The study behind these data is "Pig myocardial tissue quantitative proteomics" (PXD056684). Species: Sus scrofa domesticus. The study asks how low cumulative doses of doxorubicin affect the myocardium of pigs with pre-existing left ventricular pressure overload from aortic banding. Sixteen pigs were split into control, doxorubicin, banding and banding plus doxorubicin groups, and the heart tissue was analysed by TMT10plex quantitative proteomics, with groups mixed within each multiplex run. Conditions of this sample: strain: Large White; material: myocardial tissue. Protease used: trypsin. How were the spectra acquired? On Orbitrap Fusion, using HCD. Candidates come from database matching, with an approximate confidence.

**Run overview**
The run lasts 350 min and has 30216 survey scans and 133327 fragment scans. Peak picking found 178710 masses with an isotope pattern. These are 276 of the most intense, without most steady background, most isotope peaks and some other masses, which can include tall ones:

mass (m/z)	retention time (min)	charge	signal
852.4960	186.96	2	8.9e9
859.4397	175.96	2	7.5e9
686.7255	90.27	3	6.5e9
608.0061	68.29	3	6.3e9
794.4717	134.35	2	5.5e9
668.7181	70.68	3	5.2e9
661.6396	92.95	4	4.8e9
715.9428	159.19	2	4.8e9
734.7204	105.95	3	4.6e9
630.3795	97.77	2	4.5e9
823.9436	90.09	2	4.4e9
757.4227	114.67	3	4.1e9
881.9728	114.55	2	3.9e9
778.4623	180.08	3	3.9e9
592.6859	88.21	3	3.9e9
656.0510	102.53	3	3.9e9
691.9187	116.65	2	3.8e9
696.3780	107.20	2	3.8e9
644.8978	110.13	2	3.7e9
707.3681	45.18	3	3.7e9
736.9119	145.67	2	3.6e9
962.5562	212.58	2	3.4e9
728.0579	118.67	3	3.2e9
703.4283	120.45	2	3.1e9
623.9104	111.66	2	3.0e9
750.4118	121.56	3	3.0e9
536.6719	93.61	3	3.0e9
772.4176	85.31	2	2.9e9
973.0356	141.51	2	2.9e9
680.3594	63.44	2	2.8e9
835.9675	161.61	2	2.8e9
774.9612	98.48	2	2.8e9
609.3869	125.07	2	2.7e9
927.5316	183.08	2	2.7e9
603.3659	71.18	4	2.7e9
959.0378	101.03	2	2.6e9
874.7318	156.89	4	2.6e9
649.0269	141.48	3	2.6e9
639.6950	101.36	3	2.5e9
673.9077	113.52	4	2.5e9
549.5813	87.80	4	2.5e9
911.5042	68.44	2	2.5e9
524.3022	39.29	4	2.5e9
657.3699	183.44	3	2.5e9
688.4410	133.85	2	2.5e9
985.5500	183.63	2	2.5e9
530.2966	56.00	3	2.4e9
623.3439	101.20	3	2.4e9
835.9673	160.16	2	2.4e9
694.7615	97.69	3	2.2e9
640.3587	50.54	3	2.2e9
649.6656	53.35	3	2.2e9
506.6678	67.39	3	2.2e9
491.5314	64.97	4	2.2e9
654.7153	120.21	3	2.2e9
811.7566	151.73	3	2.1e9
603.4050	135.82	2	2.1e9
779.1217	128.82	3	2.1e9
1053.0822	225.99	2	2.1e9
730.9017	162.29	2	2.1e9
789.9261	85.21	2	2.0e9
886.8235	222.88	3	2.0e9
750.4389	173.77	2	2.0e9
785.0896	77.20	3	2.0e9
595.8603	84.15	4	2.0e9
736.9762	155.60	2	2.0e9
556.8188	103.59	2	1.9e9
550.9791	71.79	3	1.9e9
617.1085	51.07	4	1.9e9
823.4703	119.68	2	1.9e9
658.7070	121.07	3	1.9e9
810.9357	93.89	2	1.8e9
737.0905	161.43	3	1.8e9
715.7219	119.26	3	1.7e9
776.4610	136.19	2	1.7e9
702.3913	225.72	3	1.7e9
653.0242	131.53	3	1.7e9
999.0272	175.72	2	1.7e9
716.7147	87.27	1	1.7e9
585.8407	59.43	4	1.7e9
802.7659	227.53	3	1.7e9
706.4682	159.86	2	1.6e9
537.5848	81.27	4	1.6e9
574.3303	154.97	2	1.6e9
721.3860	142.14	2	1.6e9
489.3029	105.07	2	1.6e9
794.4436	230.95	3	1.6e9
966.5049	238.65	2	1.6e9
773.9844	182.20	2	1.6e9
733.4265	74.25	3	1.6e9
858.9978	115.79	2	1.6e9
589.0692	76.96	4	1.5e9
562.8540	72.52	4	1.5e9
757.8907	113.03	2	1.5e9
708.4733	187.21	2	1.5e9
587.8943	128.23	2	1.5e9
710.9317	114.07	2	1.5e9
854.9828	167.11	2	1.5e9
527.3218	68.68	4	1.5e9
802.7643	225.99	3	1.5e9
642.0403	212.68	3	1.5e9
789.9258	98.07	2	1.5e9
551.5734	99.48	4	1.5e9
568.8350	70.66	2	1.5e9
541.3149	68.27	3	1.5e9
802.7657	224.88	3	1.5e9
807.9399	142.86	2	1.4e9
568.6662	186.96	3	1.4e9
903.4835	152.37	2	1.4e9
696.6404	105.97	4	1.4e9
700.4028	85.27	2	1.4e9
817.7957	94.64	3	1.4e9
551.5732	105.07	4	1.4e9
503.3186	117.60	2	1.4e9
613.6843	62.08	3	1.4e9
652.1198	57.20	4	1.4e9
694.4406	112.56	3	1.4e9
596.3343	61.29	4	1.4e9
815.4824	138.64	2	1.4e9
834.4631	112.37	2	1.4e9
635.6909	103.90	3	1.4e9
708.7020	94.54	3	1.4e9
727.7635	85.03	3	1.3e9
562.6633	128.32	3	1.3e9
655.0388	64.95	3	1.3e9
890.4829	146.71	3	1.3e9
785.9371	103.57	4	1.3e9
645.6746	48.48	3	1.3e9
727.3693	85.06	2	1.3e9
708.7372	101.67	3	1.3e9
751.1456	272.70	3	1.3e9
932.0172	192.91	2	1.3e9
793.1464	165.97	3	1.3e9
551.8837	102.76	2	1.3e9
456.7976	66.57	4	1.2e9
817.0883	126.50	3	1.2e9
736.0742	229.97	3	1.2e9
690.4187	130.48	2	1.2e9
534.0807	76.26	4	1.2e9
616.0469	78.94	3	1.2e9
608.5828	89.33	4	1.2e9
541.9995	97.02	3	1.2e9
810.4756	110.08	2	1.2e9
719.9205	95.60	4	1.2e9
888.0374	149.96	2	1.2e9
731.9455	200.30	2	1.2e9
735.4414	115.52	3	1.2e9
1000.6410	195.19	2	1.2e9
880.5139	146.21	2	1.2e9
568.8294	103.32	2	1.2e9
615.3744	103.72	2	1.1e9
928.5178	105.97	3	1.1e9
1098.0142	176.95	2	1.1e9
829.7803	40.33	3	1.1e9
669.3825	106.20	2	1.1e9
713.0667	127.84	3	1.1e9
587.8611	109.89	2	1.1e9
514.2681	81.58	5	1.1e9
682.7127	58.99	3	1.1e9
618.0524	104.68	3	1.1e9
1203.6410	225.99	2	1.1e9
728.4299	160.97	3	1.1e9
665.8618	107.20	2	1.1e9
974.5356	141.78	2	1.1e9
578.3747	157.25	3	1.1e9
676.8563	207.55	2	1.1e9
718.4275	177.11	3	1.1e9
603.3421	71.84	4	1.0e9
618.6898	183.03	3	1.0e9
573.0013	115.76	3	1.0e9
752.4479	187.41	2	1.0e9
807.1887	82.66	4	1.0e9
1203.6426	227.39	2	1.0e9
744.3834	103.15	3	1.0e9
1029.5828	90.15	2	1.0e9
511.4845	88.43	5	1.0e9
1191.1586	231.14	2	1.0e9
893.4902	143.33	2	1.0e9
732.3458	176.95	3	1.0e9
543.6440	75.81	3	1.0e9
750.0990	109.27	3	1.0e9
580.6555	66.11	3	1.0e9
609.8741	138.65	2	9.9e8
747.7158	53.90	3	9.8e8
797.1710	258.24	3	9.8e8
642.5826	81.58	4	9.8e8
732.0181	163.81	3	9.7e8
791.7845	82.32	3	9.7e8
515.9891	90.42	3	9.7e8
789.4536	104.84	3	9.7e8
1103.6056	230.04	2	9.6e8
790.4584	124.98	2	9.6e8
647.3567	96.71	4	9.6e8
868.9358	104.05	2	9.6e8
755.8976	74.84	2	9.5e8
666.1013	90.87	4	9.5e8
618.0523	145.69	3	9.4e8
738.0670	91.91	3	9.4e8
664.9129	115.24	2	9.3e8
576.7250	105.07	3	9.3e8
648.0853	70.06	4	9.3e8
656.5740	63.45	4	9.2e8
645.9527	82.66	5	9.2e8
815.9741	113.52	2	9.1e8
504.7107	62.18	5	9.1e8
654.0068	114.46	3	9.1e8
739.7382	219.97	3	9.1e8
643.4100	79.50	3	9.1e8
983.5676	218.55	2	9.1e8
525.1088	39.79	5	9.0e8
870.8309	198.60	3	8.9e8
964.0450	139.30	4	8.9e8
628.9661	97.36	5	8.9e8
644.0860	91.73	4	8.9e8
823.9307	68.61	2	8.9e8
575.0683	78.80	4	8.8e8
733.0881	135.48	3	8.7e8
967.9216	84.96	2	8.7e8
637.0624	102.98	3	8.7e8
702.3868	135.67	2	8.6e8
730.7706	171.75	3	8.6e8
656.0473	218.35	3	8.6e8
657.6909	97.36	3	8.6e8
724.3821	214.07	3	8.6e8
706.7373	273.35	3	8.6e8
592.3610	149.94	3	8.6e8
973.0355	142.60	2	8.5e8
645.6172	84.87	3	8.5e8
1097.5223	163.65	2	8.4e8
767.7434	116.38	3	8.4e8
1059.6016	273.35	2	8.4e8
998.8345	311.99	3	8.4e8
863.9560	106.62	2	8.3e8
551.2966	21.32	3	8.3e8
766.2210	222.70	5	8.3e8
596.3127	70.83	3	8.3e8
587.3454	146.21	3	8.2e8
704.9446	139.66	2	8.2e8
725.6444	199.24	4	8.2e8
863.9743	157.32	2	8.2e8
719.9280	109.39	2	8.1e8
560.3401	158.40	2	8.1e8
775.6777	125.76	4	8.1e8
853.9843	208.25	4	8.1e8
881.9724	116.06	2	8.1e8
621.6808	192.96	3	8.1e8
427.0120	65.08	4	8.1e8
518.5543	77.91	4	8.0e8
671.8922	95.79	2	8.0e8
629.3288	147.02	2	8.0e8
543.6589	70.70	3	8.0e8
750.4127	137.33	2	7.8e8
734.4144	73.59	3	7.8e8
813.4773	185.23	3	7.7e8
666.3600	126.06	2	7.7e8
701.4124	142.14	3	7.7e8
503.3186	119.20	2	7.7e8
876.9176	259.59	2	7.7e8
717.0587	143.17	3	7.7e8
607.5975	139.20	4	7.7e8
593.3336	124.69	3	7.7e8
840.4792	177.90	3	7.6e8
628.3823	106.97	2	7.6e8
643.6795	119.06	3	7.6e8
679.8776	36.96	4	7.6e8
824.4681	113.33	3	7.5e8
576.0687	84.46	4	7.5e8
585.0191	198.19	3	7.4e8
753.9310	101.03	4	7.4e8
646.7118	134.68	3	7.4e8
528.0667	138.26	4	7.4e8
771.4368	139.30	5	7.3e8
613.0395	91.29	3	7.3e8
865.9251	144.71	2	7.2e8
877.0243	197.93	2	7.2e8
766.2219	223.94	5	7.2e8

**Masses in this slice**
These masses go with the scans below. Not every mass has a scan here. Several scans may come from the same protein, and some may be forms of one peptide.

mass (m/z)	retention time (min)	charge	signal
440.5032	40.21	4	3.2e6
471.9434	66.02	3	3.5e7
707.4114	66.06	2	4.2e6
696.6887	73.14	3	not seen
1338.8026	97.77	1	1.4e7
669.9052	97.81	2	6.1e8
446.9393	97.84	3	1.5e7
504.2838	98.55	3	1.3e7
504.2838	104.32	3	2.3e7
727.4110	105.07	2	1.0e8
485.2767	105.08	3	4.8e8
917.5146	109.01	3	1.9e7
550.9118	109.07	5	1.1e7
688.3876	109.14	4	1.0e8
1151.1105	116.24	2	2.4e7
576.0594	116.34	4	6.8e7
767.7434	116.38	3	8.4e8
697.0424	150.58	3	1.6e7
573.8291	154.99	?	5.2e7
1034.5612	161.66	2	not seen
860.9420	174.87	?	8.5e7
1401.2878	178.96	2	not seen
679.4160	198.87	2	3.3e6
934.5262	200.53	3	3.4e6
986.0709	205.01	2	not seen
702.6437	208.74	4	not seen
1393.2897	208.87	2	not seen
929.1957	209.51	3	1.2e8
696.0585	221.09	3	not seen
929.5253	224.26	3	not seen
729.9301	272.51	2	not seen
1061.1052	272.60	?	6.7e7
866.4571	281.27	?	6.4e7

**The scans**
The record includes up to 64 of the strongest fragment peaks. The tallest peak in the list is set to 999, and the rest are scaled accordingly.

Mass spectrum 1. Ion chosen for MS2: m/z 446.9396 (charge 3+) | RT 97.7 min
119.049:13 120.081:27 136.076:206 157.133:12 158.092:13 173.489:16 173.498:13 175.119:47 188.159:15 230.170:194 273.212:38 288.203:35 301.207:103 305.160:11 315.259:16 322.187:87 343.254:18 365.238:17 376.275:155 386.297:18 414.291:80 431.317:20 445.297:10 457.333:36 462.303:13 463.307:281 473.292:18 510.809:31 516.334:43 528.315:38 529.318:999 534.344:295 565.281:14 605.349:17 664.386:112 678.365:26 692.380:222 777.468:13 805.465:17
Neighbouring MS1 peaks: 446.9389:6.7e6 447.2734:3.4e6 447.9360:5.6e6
Peptide call: [+229.1629]-ALDYIASK[+229.1629]
Match confidence: 99%
Protein: F-actin cross-linking protein (ACTN2, F1RHL9)
Assignments: {"immonium Y": 136.08, "whole tag": 230.17, "a1": 273.21, "b1": 301.21, "y1": 376.28, "a2": 386.30, "b2": 414.29, "y2-18": 445.30, "y2": 463.31, "y3-18": 516.33, "b3": 529.32, "y3": 534.34, "a4": 664.39, "b4": 692.38, "a5": 777.47, "b5": 805.47}

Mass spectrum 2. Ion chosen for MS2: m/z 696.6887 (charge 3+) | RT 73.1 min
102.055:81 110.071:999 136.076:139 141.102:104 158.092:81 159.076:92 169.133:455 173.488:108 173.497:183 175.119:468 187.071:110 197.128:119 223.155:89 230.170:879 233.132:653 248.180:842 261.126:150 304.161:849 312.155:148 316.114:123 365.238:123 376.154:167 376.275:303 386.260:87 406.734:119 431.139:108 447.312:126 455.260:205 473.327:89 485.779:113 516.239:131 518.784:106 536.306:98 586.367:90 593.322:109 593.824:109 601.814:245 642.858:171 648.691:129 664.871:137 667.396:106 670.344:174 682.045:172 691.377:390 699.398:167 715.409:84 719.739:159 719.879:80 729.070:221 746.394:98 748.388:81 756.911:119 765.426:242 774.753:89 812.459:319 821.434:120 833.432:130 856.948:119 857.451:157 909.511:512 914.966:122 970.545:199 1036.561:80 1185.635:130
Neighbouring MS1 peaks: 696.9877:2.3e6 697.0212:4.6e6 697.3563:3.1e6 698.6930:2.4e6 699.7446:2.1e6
Peptide call: M[+15.9949]LDAEDIVNTPK[+229.1629]PDER
Match confidence: 99%
Protein: F-actin cross-linking protein (ACTN2, F1RHL9)
Assignments: {"immonium E": 102.06, "y1-17": 158.09, "y1": 175.12, "b2-64": 197.13, "whole tag": 230.17, "a2": 233.13, "b2": 261.13, "y2": 304.16, "b3-64": 312.16, "internal-DAE": 316.11, "b3": 376.15, "internal-DAED": 431.14, "y6^2+": 485.78, "y4": 516.24, "y7^2+": 536.31, "y8^2+": 593.32, "y8^2+ 13C": 593.82, "y9^2+": 642.86, "internal-PK[+229.1629]PD": 667.40, "y10^2+": 699.40, "y11^2+": 756.91, "y12^2+": 821.43, "y13^2+": 856.95, "y13^2+ 13C": 857.45, "y6": 970.55, "y8": 1185.64}

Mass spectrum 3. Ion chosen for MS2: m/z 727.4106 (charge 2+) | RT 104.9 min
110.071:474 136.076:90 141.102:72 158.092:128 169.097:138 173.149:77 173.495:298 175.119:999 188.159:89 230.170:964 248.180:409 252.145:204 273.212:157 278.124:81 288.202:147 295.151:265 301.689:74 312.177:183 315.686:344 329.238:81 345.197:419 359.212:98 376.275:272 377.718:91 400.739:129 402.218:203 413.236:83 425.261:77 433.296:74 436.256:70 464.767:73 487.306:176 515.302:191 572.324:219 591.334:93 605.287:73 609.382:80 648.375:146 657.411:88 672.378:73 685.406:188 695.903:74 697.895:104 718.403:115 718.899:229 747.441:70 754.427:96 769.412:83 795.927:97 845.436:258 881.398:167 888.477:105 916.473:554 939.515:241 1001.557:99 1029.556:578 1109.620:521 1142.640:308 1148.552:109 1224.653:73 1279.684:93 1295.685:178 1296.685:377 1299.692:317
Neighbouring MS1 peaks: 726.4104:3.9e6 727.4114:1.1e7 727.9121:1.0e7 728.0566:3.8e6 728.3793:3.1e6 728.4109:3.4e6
Peptide call: [+229.1629]-DGLGLC[+57.0215]ALIHR
Match confidence: 99%
Protein: F-actin cross-linking protein (ACTN2, F1RHL9)
Assignments: {"immonium H": 110.07, "y1-17": 158.09, "y1": 175.12, "whole tag": 230.17, "y2-17": 295.15, "y2": 312.18, "b1": 345.20, "b2": 402.22, "y3": 425.26, "a3": 487.31, "b3": 515.30, "b4": 572.32, "y5": 609.38, "a5": 657.41, "b5": 685.41, "parent-18^2+": 718.40, "parent-17^2+": 718.90, "y6": 769.41, "b6": 845.44, "a7": 888.48, "b7": 916.47, "y8": 939.52, "a8": 1001.56, "b8": 1029.56, "y10": 1109.62, "b9": 1142.64}

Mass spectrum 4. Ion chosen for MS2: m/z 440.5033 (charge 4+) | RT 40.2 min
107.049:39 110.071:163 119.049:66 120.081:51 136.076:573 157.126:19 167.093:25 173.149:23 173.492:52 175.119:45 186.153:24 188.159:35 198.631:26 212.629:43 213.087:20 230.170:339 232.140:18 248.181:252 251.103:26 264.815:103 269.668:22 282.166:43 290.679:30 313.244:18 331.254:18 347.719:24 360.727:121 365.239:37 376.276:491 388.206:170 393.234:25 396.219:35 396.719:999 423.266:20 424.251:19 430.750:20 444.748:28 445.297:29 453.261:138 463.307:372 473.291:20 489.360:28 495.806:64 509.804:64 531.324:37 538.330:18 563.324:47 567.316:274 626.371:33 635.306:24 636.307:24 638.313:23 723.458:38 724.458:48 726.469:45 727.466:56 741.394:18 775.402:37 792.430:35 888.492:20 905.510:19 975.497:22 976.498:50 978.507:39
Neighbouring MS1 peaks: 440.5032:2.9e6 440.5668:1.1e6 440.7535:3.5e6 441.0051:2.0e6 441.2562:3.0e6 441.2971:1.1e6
Peptide call: [+229.1629]-H[+57.0215]RPDLIDYSK[+229.1629]
Match confidence: 90%
Protein: F-actin cross-linking protein (ACTN2, F1RHL9)
Assignments: {"immonium H": 110.07, "immonium Y": 136.08, "b1^2+": 212.63, "internal-PD": 213.09, "whole tag": 230.17, "internal-YS": 251.10, "b4^3+": 264.82, "b2-17^2+": 282.17, "b2^2+": 290.68, "y1": 376.28, "b4-17^2+": 388.21, "b4^2+": 396.72, "b1": 424.25, "b5-17^2+": 444.75, "y2-18": 445.30, "b5^2+": 453.26, "y2": 463.31, "b6^2+": 509.80, "b2-17": 563.32, "b7^2+": 567.32, "y3": 626.37, "y4": 741.39, "b4-17": 775.40, "b4": 792.43, "b5-17": 888.49, "b5": 905.51}

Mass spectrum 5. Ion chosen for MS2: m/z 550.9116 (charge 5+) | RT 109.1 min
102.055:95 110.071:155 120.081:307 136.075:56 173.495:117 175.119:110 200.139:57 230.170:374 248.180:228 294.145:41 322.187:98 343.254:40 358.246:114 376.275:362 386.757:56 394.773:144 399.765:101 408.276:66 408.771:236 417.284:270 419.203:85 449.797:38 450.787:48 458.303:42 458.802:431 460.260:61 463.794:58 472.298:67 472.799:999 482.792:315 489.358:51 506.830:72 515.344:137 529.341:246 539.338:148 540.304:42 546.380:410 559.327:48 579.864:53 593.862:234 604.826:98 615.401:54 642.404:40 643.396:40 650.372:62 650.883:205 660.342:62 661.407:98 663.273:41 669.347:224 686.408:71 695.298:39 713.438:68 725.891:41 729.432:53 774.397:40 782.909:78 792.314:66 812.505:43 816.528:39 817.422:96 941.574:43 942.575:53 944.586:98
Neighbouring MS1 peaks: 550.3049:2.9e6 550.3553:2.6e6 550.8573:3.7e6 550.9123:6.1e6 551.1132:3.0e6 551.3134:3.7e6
Peptide call: [+229.1629]-K[+229.1629]AGTQIENIEEDFRDGLK[+229.1629]
Match confidence: 99%
Protein: F-actin cross-linking protein (ACTN2, F1RHL9) (or a close relative)
Assignments: {"immonium E": 102.06, "immonium F": 120.08, "whole tag": 230.17, "b3^2+": 358.25, "y1": 376.28, "b4-18^2+": 399.77, "b4^2+": 408.77, "internal-DFR": 419.20, "b5-18^2+": 463.79, "b5^2+": 472.80, "y6^2+": 482.79, "y2": 489.36, "b6^2+": 529.34, "y7^2+": 540.30, "y3": 546.38, "b7^2+": 593.86, "y8^2+": 604.83, "y4-18": 643.40, "b8^2+": 650.88, "y9-18^2+": 660.34, "y4": 661.41, "y9^2+": 669.35, "y10^2+": 725.89, "y11-17^2+": 774.40, "y11^2+": 782.91, "b4": 816.53, "b5": 944.59}

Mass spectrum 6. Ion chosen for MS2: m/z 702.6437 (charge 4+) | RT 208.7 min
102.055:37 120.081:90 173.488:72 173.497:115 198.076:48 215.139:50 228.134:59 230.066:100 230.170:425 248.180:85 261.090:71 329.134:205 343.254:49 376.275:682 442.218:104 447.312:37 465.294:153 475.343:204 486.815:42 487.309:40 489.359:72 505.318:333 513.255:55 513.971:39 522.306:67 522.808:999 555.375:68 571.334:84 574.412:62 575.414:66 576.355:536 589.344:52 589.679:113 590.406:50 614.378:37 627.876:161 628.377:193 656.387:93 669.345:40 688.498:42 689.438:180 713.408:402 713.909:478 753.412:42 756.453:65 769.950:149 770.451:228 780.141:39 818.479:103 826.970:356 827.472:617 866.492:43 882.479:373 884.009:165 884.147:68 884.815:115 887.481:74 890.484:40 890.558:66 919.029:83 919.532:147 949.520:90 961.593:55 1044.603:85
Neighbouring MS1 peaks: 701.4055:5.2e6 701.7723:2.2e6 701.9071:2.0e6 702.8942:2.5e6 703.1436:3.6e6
Peptide call: [+229.1629]-LNK[+229.1629]DDPIGNINLAMEIAEK[+229.1629] plus a sodium ion in place of a proton (+21.982 Da), site not determined
Match confidence: 90%
Protein: F-actin cross-linking protein (ACTN2, F1RHL9)
Assignments: {"immonium E": 102.06, "internal-NI": 228.13, "whole tag": 230.17, "b1": 343.25, "y1": 376.28, "b4^2+": 465.29, "y2-18": 487.31, "y2": 505.32, "y7-17^2+": 513.26, "b5^2+": 522.81, "b6^2+": 571.33, "y3": 576.36, "b7^2+": 627.88, "b7^2+ 13C": 628.38, "b8^2+": 656.39, "y4": 689.44, "b9^2+": 713.41, "b9^2+ 13C": 713.91, "b10^2+": 769.95, "b10^2+ 13C": 770.45, "b11^2+": 826.97, "b11^2+ 13C": 827.47, "y14^2+": 882.48, "b13^2+": 919.03, "b13^2+ 13C": 919.53, "b5": 1044.60}

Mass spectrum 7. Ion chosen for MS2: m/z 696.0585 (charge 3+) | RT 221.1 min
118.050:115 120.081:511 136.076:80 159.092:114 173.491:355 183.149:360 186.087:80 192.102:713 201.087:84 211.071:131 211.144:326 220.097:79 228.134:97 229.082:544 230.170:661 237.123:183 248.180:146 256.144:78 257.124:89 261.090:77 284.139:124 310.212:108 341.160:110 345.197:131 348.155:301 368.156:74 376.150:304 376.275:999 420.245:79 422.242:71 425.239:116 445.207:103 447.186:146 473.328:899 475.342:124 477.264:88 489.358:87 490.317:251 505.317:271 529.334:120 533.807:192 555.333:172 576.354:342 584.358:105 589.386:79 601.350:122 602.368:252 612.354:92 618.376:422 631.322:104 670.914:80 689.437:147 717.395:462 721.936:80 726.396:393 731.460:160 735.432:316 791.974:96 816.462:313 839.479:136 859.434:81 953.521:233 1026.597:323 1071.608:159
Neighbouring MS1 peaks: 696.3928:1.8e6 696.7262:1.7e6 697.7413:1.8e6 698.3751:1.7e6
Relative to scan 6, this peptide measures about 721.39 Da lighter. Shared peaks include scan 6's y1, y2, y3 and y4.
Peptide call: [+229.1629]-DPIGNINLAMEIAEK[+229.1629]
Match confidence: 99%
Protein: F-actin cross-linking protein (ACTN2, F1RHL9)
Assignments: {"whole tag": 230.17, "b1": 345.20, "y1": 376.28, "internal-LAME": 445.21, "y2": 505.32, "b3": 555.33, "y3": 576.35, "a4": 584.36, "b4": 612.35, "y4": 689.44, "b5": 726.40, "b6": 839.48, "b7": 953.52}

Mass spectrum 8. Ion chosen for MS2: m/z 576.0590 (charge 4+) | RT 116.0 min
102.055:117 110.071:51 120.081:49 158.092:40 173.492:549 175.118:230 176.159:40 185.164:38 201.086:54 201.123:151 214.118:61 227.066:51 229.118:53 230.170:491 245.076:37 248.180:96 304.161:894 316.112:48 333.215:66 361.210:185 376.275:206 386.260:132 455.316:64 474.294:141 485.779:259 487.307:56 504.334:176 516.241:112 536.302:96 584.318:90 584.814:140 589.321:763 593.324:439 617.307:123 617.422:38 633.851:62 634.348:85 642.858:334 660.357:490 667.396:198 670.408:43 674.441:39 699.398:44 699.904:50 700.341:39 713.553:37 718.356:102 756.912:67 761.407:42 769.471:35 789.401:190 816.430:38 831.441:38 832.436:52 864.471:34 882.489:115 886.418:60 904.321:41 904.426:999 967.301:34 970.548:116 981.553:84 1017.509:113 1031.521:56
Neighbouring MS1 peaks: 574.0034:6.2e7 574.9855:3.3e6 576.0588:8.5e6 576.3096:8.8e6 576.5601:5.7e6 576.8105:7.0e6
Compared with scan 2, the neutral mass is about 213.16 Da heavier. Recurring here: scan 2's y4, y6, y6^2+, y7^2+, y8^2+, y9^2+, y10^2+ and y11^2+. Shifted by that mass: that scan's b2 to 474.29, b3 to 589.32.
Peptide call: [+229.1629]-MLDAEDIVNTPK[+229.1629]PDER
Match confidence: 99%
Protein: F-actin cross-linking protein (ACTN2, F1RHL9)
Assignments: {"immonium E": 102.06, "y1-17": 158.09, "y1": 175.12, "internal-AE": 201.09, "internal-LD-28": 201.12, "internal-VN": 214.12, "internal-ED-18": 227.07, "internal-LD": 229.12, "whole tag": 230.17, "internal-ED": 245.08, "y2": 304.16, "internal-DAE": 316.11, "a1": 333.22, "b1": 361.21, "internal-PK[+229.1629]": 455.32, "b2": 474.29, "y6^2+": 485.78, "y4": 516.24, "y7^2+": 536.30, "y8-18^2+": 584.32, "y8-17^2+": 584.81, "b3": 589.32, "y8^2+": 593.32, "y9-18^2+": 633.85, "y9-17^2+": 634.35, "y9^2+": 642.86, "b4": 660.36, "internal-PK[+229.1629]PD": 667.40, "internal-NTPK[+229.1629]": 670.41, "y10^2+": 699.40, "y10^2+ 13C": 699.90, "y11^2+": 756.91, "a5": 761.41, "b5": 789.40, "b6-18": 886.42, "b6": 904.43, "y6": 970.55, "b7": 1017.51}

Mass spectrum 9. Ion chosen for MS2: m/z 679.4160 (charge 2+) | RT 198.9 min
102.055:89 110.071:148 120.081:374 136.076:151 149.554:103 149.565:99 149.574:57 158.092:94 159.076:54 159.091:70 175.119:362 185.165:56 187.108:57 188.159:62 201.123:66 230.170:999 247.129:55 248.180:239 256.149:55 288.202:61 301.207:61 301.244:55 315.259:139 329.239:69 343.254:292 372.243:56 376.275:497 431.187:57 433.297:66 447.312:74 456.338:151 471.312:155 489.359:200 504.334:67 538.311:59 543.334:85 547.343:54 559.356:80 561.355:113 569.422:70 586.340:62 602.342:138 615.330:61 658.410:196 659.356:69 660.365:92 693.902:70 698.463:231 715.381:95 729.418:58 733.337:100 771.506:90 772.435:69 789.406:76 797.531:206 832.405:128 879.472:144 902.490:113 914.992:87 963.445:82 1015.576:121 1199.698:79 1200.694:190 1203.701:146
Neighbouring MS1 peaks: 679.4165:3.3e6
Peptide call: [+229.1629]-LLLEVISGER
Match confidence: 99%
Protein: F-actin cross-linking protein (ACTN2, F1RHL9)
Assignments: {"immonium E": 102.06, "y1-17": 158.09, "y1": 175.12, "whole tag": 230.17, "a1": 315.26, "b1": 343.25, "y4-17": 431.19, "b2": 456.34, "b3": 569.42, "y6": 660.37, "b4": 698.46, "y7": 789.41, "b5": 797.53, "y8": 902.49, "y9": 1015.58}

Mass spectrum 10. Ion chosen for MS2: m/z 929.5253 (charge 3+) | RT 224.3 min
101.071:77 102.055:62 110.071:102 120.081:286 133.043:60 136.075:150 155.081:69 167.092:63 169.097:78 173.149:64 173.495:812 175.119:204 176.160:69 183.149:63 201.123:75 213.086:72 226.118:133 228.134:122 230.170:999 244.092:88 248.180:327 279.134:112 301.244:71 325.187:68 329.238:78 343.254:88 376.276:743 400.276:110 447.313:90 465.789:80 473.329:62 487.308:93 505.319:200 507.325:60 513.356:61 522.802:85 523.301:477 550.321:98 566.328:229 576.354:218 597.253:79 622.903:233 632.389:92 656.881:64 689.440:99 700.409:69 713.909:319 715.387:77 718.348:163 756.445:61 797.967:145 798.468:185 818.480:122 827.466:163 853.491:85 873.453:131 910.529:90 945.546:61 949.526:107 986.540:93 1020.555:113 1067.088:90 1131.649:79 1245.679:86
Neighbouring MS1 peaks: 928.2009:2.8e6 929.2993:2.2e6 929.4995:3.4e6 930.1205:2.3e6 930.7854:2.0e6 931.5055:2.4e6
Against scan 6, the neutral mass is about 20.99 Da lighter. The peaks in common include scan 6's b1, y1, y2, y3 and y4.
Peptide call: [+229.1629]-LN[+0.9840]K[+229.1629]DDPIGNINLAMEIAEK[+229.1629]
Match confidence: 95%
Protein: F-actin cross-linking protein (ACTN2, F1RHL9)
Assignments: {"immonium E": 102.06, "whole tag": 230.17, "b1": 343.25, "y1": 376.28, "b4^2+": 465.79, "y2-18": 487.31, "y2": 505.32, "b5^2+": 523.30, "y3": 576.35, "b8^2+": 656.88, "y4": 689.44, "b9^2+": 713.91, "y5": 818.48, "b11^2+": 827.47, "b13-18^2+": 910.53, "y6": 949.53, "y7": 1020.56}

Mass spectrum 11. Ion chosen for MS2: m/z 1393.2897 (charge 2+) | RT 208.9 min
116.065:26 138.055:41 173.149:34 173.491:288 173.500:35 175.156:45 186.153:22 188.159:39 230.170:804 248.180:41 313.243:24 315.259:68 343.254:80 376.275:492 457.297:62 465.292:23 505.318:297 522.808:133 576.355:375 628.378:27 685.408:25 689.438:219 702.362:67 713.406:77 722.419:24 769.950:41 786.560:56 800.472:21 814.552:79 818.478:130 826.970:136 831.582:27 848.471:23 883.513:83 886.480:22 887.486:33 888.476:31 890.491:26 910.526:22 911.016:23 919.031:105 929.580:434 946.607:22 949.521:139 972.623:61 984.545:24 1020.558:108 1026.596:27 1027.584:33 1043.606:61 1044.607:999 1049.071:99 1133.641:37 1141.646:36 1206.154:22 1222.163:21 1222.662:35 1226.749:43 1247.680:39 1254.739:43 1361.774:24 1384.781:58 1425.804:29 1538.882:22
Relative to scan 10, the neutral mass is about 0.99 Da lighter. Shared peaks include that scan's b1, y1, y2, y3, y4, y5, y6 and y7. Shifted by that mass, divided by the ion's charge: scan 10's b9^2+ to 713.41, b11^2+ to 826.97.
Peptide call: [+229.1629]-LNK[+229.1629]DDPIGNINLAMEIAEK[+229.1629]
Match confidence: 99%
Protein: F-actin cross-linking protein (ACTN2, F1RHL9)
Assignments: {"whole tag": 230.17, "a1": 315.26, "b1": 343.25, "y1": 376.28, "b2": 457.30, "y2": 505.32, "y3": 576.36, "y4": 689.44, "internal-NK[+229.1629]DD": 702.36, "b9^2+": 713.41, "b10^2+": 769.95, "a3": 786.56, "y5-18": 800.47, "b3": 814.55, "y5": 818.48, "b11^2+": 826.97, "b12^2+": 883.51, "b13-17^2+": 910.53, "b13^2+": 919.03, "b4": 929.58, "y6": 949.52, "b14^2+": 984.55, "y7": 1020.56, "b5-18": 1026.60, "b5-17": 1027.58, "b5": 1044.61, "b15^2+": 1049.07, "y8": 1133.64, "y18^2+": 1222.16, "y18^2+ 13C": 1222.66, "a7": 1226.75, "y9": 1247.68, "b7": 1254.74, "parent-17^2+": 1384.78, "b9": 1425.80, "b10": 1538.88}

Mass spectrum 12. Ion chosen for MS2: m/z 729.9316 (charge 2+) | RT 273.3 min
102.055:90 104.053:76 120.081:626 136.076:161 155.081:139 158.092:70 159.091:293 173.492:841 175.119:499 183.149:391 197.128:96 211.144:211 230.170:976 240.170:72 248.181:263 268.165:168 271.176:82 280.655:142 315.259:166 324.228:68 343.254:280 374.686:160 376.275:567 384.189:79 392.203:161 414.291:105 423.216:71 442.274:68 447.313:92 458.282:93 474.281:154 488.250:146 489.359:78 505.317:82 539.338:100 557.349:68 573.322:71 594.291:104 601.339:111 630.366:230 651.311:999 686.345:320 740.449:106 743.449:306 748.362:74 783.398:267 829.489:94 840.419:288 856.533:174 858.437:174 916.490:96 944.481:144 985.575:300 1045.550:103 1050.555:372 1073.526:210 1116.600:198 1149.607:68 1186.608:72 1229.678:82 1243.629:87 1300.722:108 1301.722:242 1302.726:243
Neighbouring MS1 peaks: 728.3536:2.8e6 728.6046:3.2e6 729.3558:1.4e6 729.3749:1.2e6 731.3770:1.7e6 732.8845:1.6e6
Peptide call: [+229.1629]-LASELLEWIR
Match confidence: 99%
Protein: F-actin cross-linking protein (ACTN2, F1RHL9)
Assignments: {"immonium E": 102.06, "y1-17": 158.09, "immonium W": 159.09, "y1": 175.12, "whole tag": 230.17, "y2-17": 271.18, "a1": 315.26, "b1": 343.25, "b2": 414.29, "y3": 474.28, "b4": 630.37, "b5": 743.45, "y6": 829.49, "b6": 856.53, "b7": 985.58, "y9": 1116.60}

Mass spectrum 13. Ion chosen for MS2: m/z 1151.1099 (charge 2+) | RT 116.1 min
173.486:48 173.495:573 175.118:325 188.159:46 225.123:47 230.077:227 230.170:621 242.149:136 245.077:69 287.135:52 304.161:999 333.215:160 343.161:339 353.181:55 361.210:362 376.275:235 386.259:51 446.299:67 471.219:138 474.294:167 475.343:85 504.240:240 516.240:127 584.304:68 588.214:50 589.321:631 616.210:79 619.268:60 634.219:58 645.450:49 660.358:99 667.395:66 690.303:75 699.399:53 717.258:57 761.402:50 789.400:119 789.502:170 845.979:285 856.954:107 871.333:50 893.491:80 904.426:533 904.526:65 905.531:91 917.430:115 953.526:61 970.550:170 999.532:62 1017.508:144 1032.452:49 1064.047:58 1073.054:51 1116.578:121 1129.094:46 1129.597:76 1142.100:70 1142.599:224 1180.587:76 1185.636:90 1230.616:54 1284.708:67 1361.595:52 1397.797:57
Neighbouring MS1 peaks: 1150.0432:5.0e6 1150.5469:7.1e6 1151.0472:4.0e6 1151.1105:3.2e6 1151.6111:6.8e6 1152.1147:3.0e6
The same neutral mass as scan 8, in a different charge state and at about the same time. The peaks in common include scan 8's b5, b6, b7, y1, y2, y4, y6 and y10^2+.
Peptide call: [+229.1629]-MLDAEDIVNTPK[+229.1629]PDER
Match confidence: 99%
Protein: F-actin cross-linking protein (ACTN2, F1RHL9)
Assignments: {"y1": 175.12, "whole tag": 230.17, "internal-ED": 245.08, "y2-17": 287.14, "y2": 304.16, "a1": 333.22, "b1": 361.21, "a2": 446.30, "b2": 474.29, "y4": 516.24, "b3": 589.32, "b4": 660.36, "internal-PK[+229.1629]PD": 667.40, "y10^2+": 699.40, "a5": 761.40, "b5": 789.40, "y13^2+": 856.95, "b12^2+": 893.49, "b6": 904.43, "y6-17": 953.53, "y6": 970.55, "b14^2+": 999.53, "b7": 1017.51, "b15^2+": 1064.05, "b8": 1116.58, "parent-18^2+": 1142.10, "parent-17^2+": 1142.60, "y8": 1185.64, "b9": 1230.62, "y9": 1284.71, "y10": 1397.80}

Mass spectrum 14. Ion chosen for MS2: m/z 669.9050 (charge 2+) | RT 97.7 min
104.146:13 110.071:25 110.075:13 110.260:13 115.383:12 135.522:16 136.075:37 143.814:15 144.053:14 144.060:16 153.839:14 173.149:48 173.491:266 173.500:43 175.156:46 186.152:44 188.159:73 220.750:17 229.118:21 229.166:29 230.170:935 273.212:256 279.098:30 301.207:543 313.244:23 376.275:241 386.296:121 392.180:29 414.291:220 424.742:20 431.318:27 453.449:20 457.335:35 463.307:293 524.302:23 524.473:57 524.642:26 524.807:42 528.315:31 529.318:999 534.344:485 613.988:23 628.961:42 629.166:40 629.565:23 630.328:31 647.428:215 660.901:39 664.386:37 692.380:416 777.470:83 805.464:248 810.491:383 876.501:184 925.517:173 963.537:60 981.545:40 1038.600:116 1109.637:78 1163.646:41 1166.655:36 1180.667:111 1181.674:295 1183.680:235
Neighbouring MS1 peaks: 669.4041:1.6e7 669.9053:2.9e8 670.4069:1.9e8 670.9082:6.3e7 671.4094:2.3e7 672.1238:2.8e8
Same neutral mass as scan 1, in a different charge state and at about the same time. Shared peaks include scan 1's b1, b2, b3, b4, b5, y1, y2 and y3.
Peptide call: [+229.1629]-ALDYIASK[+229.1629]
Match confidence: 99%
Protein: F-actin cross-linking protein (ACTN2, F1RHL9)
Assignments: {"immonium Y": 136.08, "internal-LD": 229.12, "whole tag": 230.17, "a1": 273.21, "internal-DY": 279.10, "b1": 301.21, "y1": 376.28, "a2": 386.30, "internal-LDY": 392.18, "b2": 414.29, "y2": 463.31, "b3": 529.32, "y3": 534.34, "y4": 647.43, "parent-18^2+": 660.90, "a4": 664.39, "b4": 692.38, "a5": 777.47, "b5": 805.46, "y5": 810.49, "b6": 876.50, "y6": 925.52, "b7": 963.54, "y7": 1038.60}

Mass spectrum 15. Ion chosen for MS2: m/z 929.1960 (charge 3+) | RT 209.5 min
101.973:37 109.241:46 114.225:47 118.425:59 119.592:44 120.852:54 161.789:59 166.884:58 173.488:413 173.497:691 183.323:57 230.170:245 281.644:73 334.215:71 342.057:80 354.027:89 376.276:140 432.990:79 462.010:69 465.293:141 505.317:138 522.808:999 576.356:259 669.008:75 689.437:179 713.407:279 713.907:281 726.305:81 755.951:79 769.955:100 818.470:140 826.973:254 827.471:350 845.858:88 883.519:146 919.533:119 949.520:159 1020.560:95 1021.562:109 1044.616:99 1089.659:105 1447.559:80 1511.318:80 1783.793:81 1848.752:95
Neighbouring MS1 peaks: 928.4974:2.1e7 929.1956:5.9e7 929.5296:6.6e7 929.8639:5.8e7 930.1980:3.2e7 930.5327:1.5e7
Same neutral mass as scan 11, in a different charge state. The peaks in common include that scan's b12^2+, y1, y2, y3, y4, y5, y6 and y7.
Peptide call: [+229.1629]-LNK[+229.1629]DDPIGNINLAMEIAEK[+229.1629]
Match confidence: 99%
Protein: F-actin cross-linking protein (ACTN2, F1RHL9)
Assignments: {"whole tag": 230.17, "y1": 376.28, "b4^2+": 465.29, "y2": 505.32, "b5^2+": 522.81, "y3": 576.36, "y4": 689.44, "b9^2+": 713.41, "b9^2+ 13C": 713.91, "b10^2+": 769.96, "y5": 818.47, "b11^2+": 826.97, "b11^2+ 13C": 827.47, "b12^2+": 883.52, "y6": 949.52, "y7": 1020.56, "y7 13C": 1021.56, "b5": 1044.62}

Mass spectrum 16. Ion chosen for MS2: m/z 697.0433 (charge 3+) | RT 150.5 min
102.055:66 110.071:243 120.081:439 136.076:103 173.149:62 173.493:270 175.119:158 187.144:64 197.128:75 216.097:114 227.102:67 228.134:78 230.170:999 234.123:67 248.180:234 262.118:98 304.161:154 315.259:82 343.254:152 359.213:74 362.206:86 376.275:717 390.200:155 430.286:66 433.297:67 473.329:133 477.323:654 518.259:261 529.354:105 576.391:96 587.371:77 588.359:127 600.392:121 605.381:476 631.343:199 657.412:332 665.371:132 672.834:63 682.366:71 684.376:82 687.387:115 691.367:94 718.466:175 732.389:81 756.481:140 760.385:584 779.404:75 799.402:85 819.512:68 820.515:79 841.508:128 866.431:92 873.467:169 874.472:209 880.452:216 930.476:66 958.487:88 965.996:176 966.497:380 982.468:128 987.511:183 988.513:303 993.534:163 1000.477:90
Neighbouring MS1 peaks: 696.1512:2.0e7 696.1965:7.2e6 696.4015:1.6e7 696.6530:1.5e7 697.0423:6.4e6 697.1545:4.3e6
Peptide call: unknown

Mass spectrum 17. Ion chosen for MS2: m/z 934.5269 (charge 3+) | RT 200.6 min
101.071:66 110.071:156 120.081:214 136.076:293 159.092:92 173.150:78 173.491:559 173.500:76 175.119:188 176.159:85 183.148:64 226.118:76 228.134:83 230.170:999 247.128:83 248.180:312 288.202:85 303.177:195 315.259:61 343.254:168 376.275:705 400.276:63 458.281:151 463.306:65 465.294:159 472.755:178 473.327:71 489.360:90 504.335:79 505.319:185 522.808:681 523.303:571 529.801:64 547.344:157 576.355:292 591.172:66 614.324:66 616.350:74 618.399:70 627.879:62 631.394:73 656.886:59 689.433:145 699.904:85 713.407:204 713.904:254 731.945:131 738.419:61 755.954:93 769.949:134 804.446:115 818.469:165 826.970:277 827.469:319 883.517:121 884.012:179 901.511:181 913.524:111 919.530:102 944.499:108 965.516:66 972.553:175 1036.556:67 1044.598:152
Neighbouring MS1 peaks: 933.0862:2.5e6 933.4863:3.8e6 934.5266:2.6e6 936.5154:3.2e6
Against scan 15, this peptide measures about 15.99 Da heavier. The peaks in common include scan 15's b9^2+, b10^2+, b11^2+, b12^2+, y1, y2, y3 and y4. Shifted by that mass: scan 15's y6 to 965.52, y7 to 1036.56.
Peptide call: [+229.1629]-LNK[+229.1629]DDPIGNINLAM[+15.9949]EIAEK[+229.1629]
Match confidence: 99%
Protein: F-actin cross-linking protein (ACTN2, F1RHL9)
Assignments: {"whole tag": 230.17, "a1": 315.26, "b1": 343.25, "y1": 376.28, "b4^2+": 465.29, "y2": 505.32, "b5^2+": 522.81, "y3": 576.36, "b7^2+": 627.88, "y4": 689.43, "b9^2+": 713.41, "b9^2+ 13C": 713.90, "b10^2+": 769.95, "b11^2+": 826.97, "b11^2+ 13C": 827.47, "b12^2+": 883.52, "b12^2+ 13C": 884.01, "y6": 965.52, "y7-64": 972.55, "y7": 1036.56, "b5": 1044.60}

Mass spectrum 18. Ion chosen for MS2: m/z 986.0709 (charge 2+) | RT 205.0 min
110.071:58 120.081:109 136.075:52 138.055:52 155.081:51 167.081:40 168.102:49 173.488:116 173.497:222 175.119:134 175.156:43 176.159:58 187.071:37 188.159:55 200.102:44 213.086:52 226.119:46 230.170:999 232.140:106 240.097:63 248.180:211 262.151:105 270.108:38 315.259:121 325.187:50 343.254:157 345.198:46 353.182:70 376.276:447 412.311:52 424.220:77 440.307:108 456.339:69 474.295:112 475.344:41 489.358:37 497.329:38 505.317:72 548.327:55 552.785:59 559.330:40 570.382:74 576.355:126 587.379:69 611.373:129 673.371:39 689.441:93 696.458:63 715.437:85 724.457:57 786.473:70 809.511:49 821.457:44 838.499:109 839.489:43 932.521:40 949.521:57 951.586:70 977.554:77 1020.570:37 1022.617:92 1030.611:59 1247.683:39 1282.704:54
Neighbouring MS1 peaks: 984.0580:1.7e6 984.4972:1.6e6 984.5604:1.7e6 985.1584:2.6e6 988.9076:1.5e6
Compared with scan 7, this peptide measures about 115.03 Da lighter. The peaks in common include that scan's y1, y2, y3 and y4. Moved by the same mass: scan 7's b3 to 440.31 (b2 here), b4 to 497.33 (b3 here), b5 to 611.37 (b4 here), b6 to 724.46 (b5 here), b7 to 838.50 (b6 here).
Peptide call: [+229.1629]-PIGNINLAMEIAEK[+229.1629]
Match confidence: 98%
Protein: F-actin cross-linking protein (ACTN2, F1RHL9)
Assignments: {"whole tag": 230.17, "y1": 376.28, "a2": 412.31, "b2": 440.31, "b3": 497.33, "y2": 505.32, "y3-17": 559.33, "y3": 576.36, "b4": 611.37, "y4": 689.44, "a5": 696.46, "b5": 724.46, "b6": 838.50, "y6": 949.52, "b7": 951.59, "parent-17^2+": 977.55, "y7": 1020.57, "b8": 1022.62, "y9": 1247.68, "b10": 1282.70}

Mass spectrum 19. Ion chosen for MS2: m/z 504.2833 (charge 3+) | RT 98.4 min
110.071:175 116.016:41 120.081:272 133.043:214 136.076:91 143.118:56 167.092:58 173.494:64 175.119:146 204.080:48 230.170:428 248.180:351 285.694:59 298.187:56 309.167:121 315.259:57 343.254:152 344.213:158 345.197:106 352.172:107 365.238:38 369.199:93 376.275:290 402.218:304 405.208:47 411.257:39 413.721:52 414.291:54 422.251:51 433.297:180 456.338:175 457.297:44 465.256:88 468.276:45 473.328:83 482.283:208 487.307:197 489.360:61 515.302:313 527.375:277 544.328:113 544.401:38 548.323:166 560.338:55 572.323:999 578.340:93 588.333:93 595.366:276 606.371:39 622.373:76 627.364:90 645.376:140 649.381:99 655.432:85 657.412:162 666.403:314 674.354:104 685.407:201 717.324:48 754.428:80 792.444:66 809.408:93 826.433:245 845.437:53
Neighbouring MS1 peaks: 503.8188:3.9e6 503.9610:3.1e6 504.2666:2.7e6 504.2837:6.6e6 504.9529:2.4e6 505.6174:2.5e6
Against scan 3, the neutral mass is about 57.02 Da heavier. The peaks in common include that scan's b1, b2, b3, b4, b5, b6 and y1. Moved by the same mass: that scan's y2 to 369.20, y3 to 482.28, y5 to 666.40, y6 to 826.43.
Peptide call: [+229.1629]-DGLGLC[+57.0215]ALIH[+57.0215]R
Match confidence: 90%
Protein: F-actin cross-linking protein (ACTN2, F1RHL9)
Assignments: {"immonium H": 110.07, "immonium C(cam)": 133.04, "y1": 175.12, "whole tag": 230.17, "y4^2+": 298.19, "b1": 345.20, "y2-17": 352.17, "y2": 369.20, "b2": 402.22, "y6-17^2+": 405.21, "y6^2+": 413.72, "y3-17": 465.26, "y3": 482.28, "a3": 487.31, "b3": 515.30, "a4": 544.33, "b4": 572.32, "y4-17": 578.34, "y4": 595.37, "y5-17": 649.38, "a5": 657.41, "y5": 666.40, "b5": 685.41, "y6-17": 809.41, "y6": 826.43, "b6": 845.44}

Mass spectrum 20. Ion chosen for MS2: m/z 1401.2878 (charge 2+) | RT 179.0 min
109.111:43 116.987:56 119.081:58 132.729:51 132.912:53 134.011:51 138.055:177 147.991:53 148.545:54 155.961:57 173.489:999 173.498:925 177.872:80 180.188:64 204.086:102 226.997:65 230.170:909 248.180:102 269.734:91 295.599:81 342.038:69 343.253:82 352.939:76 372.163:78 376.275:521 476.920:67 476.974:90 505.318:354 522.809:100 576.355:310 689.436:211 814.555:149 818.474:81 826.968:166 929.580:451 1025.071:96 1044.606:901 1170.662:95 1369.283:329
Same neutral mass as scan 17, at another charge, but 22 min earlier. Shared peaks include scan 17's b1, b5, b11^2+, y1, y2, y3 and y4.
Peptide call: [+229.1629]-LNK[+229.1629]DDPIGNINLAM[+15.9949]EIAEK[+229.1629]
Match confidence: 99%
Protein: F-actin cross-linking protein (ACTN2, F1RHL9)
Assignments: {"whole tag": 230.17, "b1": 343.25, "y1": 376.28, "y2": 505.32, "y3": 576.36, "y4": 689.44, "b3": 814.56, "y5": 818.47, "b11^2+": 826.97, "b4": 929.58, "b5": 1044.61, "parent-64^2+": 1369.28}

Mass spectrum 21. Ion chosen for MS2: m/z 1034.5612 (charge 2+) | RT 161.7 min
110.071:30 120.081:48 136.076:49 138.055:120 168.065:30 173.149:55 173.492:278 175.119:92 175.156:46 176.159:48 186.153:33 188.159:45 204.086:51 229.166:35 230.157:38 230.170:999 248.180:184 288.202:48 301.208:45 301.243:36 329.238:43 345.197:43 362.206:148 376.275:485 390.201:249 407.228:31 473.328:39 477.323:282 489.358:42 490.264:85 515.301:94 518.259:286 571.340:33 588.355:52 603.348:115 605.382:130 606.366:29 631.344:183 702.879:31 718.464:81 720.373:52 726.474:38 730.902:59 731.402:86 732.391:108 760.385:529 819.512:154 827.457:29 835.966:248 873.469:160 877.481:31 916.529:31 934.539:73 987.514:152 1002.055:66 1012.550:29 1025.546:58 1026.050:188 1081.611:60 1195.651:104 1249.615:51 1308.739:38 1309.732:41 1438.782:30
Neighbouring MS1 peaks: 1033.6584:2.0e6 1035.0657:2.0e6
Peptide call: [+229.1629]-C[+57.0215]QLEINFN[+0.9840]TLQTK[+229.1629]
Match confidence: 99%
Protein: F-actin cross-linking protein (ACTN2, F1RHL9)
Assignments: {"immonium F": 120.08, "whole tag": 230.17, "a1": 362.21, "y1": 376.28, "b1": 390.20, "y2": 477.32, "a2": 490.26, "b2": 518.26, "y3-17": 588.36, "a3": 603.35, "y3": 605.38, "b3": 631.34, "y4": 718.46, "a4": 732.39, "b4": 760.39, "y5": 819.51, "b5": 873.47, "y6-18": 916.53, "y6": 934.54, "b6": 987.51, "parent-18^2+": 1025.55, "parent-17^2+": 1026.05, "y7": 1081.61, "y8": 1195.65, "b8": 1249.62, "y9": 1308.74, "y9 13C": 1309.73}

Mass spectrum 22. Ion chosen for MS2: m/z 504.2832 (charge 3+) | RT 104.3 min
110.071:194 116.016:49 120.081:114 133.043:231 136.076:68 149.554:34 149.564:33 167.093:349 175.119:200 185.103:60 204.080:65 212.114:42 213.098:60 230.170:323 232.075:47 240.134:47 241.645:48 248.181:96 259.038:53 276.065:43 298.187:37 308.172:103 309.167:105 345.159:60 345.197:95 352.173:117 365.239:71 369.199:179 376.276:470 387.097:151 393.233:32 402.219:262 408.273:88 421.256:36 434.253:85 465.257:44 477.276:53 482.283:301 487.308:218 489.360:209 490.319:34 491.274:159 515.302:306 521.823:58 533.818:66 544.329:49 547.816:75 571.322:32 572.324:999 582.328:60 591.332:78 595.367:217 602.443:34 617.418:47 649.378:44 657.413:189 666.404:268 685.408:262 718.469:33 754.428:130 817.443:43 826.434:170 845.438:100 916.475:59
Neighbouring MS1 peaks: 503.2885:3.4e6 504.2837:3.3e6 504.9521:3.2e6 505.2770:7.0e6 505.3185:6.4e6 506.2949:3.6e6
Same precursor as scan 19, but 6 min later. Shared peaks include that scan's b6, y1, y2, y3, y4, y4^2+, y5 and y6.
Peptide call: [+229.1629]-DGLGLC[+57.0215]ALIH[+57.0215]R
Match confidence: 90%
Protein: F-actin cross-linking protein (ACTN2, F1RHL9)
Assignments: {"immonium H": 110.07, "immonium C(cam)": 133.04, "y1": 175.12, "y2^2+": 185.10, "internal-C[+57.0215]A-28": 204.08, "whole tag": 230.17, "internal-C[+57.0215]A": 232.08, "y3^2+": 241.65, "y4^2+": 298.19, "internal-IH[+57.0215]": 308.17, "internal-LC[+57.0215]A": 345.16, "b1": 345.20, "y2-17": 352.17, "y2": 369.20, "b2": 402.22, "internal-LIH[+57.0215]": 421.26, "y3-17": 465.26, "y3": 482.28, "a3": 487.31, "b3": 515.30, "a4": 544.33, "b4": 572.32, "y4": 595.37, "y5-17": 649.38, "a5": 657.41, "y5": 666.40, "b5": 685.41, "a6": 817.44, "y6": 826.43, "b6": 845.44, "b7": 916.48}

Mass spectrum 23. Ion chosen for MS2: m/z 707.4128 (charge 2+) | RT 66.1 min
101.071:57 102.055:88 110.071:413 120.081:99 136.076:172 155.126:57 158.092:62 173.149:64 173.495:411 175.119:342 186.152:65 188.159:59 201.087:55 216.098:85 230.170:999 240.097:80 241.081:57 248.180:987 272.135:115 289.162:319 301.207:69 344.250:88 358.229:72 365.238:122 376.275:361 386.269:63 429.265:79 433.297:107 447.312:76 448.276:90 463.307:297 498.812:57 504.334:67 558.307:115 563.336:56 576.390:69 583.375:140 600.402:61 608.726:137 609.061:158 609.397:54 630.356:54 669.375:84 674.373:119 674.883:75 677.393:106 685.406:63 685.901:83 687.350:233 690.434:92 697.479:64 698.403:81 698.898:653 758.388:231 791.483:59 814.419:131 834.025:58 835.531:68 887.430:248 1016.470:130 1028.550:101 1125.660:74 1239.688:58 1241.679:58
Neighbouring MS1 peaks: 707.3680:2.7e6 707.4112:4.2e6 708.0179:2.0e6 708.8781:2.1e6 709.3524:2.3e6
Peptide call: [+229.1629]-RTIPWLENR
Match confidence: 99%
Protein: F-actin cross-linking protein (ACTN2, F1RHL9)
Assignments: {"immonium E": 102.06, "y1-17": 158.09, "y1": 175.12, "whole tag": 230.17, "y2-17": 272.14, "y2": 289.16, "b1": 386.27, "b6^2+": 498.81, "b7^2+": 563.34, "b3-17": 583.38, "b3": 600.40, "parent-18^2+": 698.40, "parent-17^2+": 698.90, "y6": 814.42, "y8": 1028.55, "b7": 1125.66}
Probably co-isolated: [+229.1629]-QAEEAEEQANTNLSK[+229.1629] (3+), giving y1 376.28, b2 429.27, y2 463.31, b3 558.31, y3 576.39, b4 687.35, y4 690.43, b5 758.39, y5 791.48, b6 887.43, b7 1016.47

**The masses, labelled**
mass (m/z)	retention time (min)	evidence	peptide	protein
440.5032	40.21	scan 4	[+229.1629]-H[+57.0215]RPDLIDYSK[+229.1629]	ACTN2
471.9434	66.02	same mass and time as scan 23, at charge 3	[+229.1629]-RTIPWLENR	ACTN2
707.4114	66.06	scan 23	[+229.1629]-RTIPWLENR	ACTN2
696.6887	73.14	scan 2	M[+15.9949]LDAEDIVNTPK[+229.1629]PDER	ACTN2
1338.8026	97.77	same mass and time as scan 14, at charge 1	[+229.1629]-ALDYIASK[+229.1629]	ACTN2
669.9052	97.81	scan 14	[+229.1629]-ALDYIASK[+229.1629]	ACTN2
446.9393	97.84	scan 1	[+229.1629]-ALDYIASK[+229.1629]	ACTN2
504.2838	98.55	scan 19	[+229.1629]-DGLGLC[+57.0215]ALIH[+57.0215]R	ACTN2
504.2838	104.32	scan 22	[+229.1629]-DGLGLC[+57.0215]ALIH[+57.0215]R	ACTN2
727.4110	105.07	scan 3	[+229.1629]-DGLGLC[+57.0215]ALIHR	ACTN2
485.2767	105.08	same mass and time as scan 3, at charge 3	[+229.1629]-DGLGLC[+57.0215]ALIHR	ACTN2
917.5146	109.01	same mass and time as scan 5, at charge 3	[+229.1629]-K[+229.1629]AGTQIENIEEDFRDGLK[+229.1629]	ACTN2 (or a close relative)
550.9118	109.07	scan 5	[+229.1629]-K[+229.1629]AGTQIENIEEDFRDGLK[+229.1629]	ACTN2 (or a close relative)
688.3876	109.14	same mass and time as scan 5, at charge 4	[+229.1629]-K[+229.1629]AGTQIENIEEDFRDGLK[+229.1629]	ACTN2 (or a close relative)
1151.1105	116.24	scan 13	[+229.1629]-MLDAEDIVNTPK[+229.1629]PDER	ACTN2
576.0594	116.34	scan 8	[+229.1629]-MLDAEDIVNTPK[+229.1629]PDER	ACTN2
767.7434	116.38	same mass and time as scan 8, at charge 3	[+229.1629]-MLDAEDIVNTPK[+229.1629]PDER	ACTN2
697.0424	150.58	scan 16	unknown	-
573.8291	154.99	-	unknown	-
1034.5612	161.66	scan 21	[+229.1629]-C[+57.0215]QLEINFN[+0.9840]TLQTK[+229.1629]	ACTN2
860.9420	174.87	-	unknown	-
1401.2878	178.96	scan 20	[+229.1629]-LNK[+229.1629]DDPIGNINLAM[+15.9949]EIAEK[+229.1629]	ACTN2
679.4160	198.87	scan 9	[+229.1629]-LLLEVISGER	ACTN2
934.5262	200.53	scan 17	[+229.1629]-LNK[+229.1629]DDPIGNINLAM[+15.9949]EIAEK[+229.1629]	ACTN2
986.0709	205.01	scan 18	[+229.1629]-PIGNINLAMEIAEK[+229.1629]	ACTN2
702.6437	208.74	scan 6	[+229.1629]-LNK[+229.1629]DDPIGNINLAMEIAEK[+229.1629], carrying a sodium ion in place of a proton (+21.982 Da) at an undetermined site	ACTN2
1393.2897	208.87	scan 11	[+229.1629]-LNK[+229.1629]DDPIGNINLAMEIAEK[+229.1629]	ACTN2
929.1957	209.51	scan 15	[+229.1629]-LNK[+229.1629]DDPIGNINLAMEIAEK[+229.1629]	ACTN2
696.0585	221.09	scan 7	[+229.1629]-DPIGNINLAMEIAEK[+229.1629]	ACTN2
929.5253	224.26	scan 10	[+229.1629]-LN[+0.9840]K[+229.1629]DDPIGNINLAMEIAEK[+229.1629]	ACTN2
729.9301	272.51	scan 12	[+229.1629]-LASELLEWIR	ACTN2
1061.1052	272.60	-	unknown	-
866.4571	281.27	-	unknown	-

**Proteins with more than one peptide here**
- Scans 1, 2, 3, 4, 5, 6, 7, 8, 9, 10, 11, 12, 13, 14, 15, 17, 18, 19, 20, 21, 22 and 23: 12 peptides of F-actin cross-linking protein (ACTN2, F1RHL9). These scans cover residues 54-71, 74-83, 103-110, 182-221, 228-243, 289-307 and 339-351 of its 894 residues. 1 of the peptides could also come from a close relative.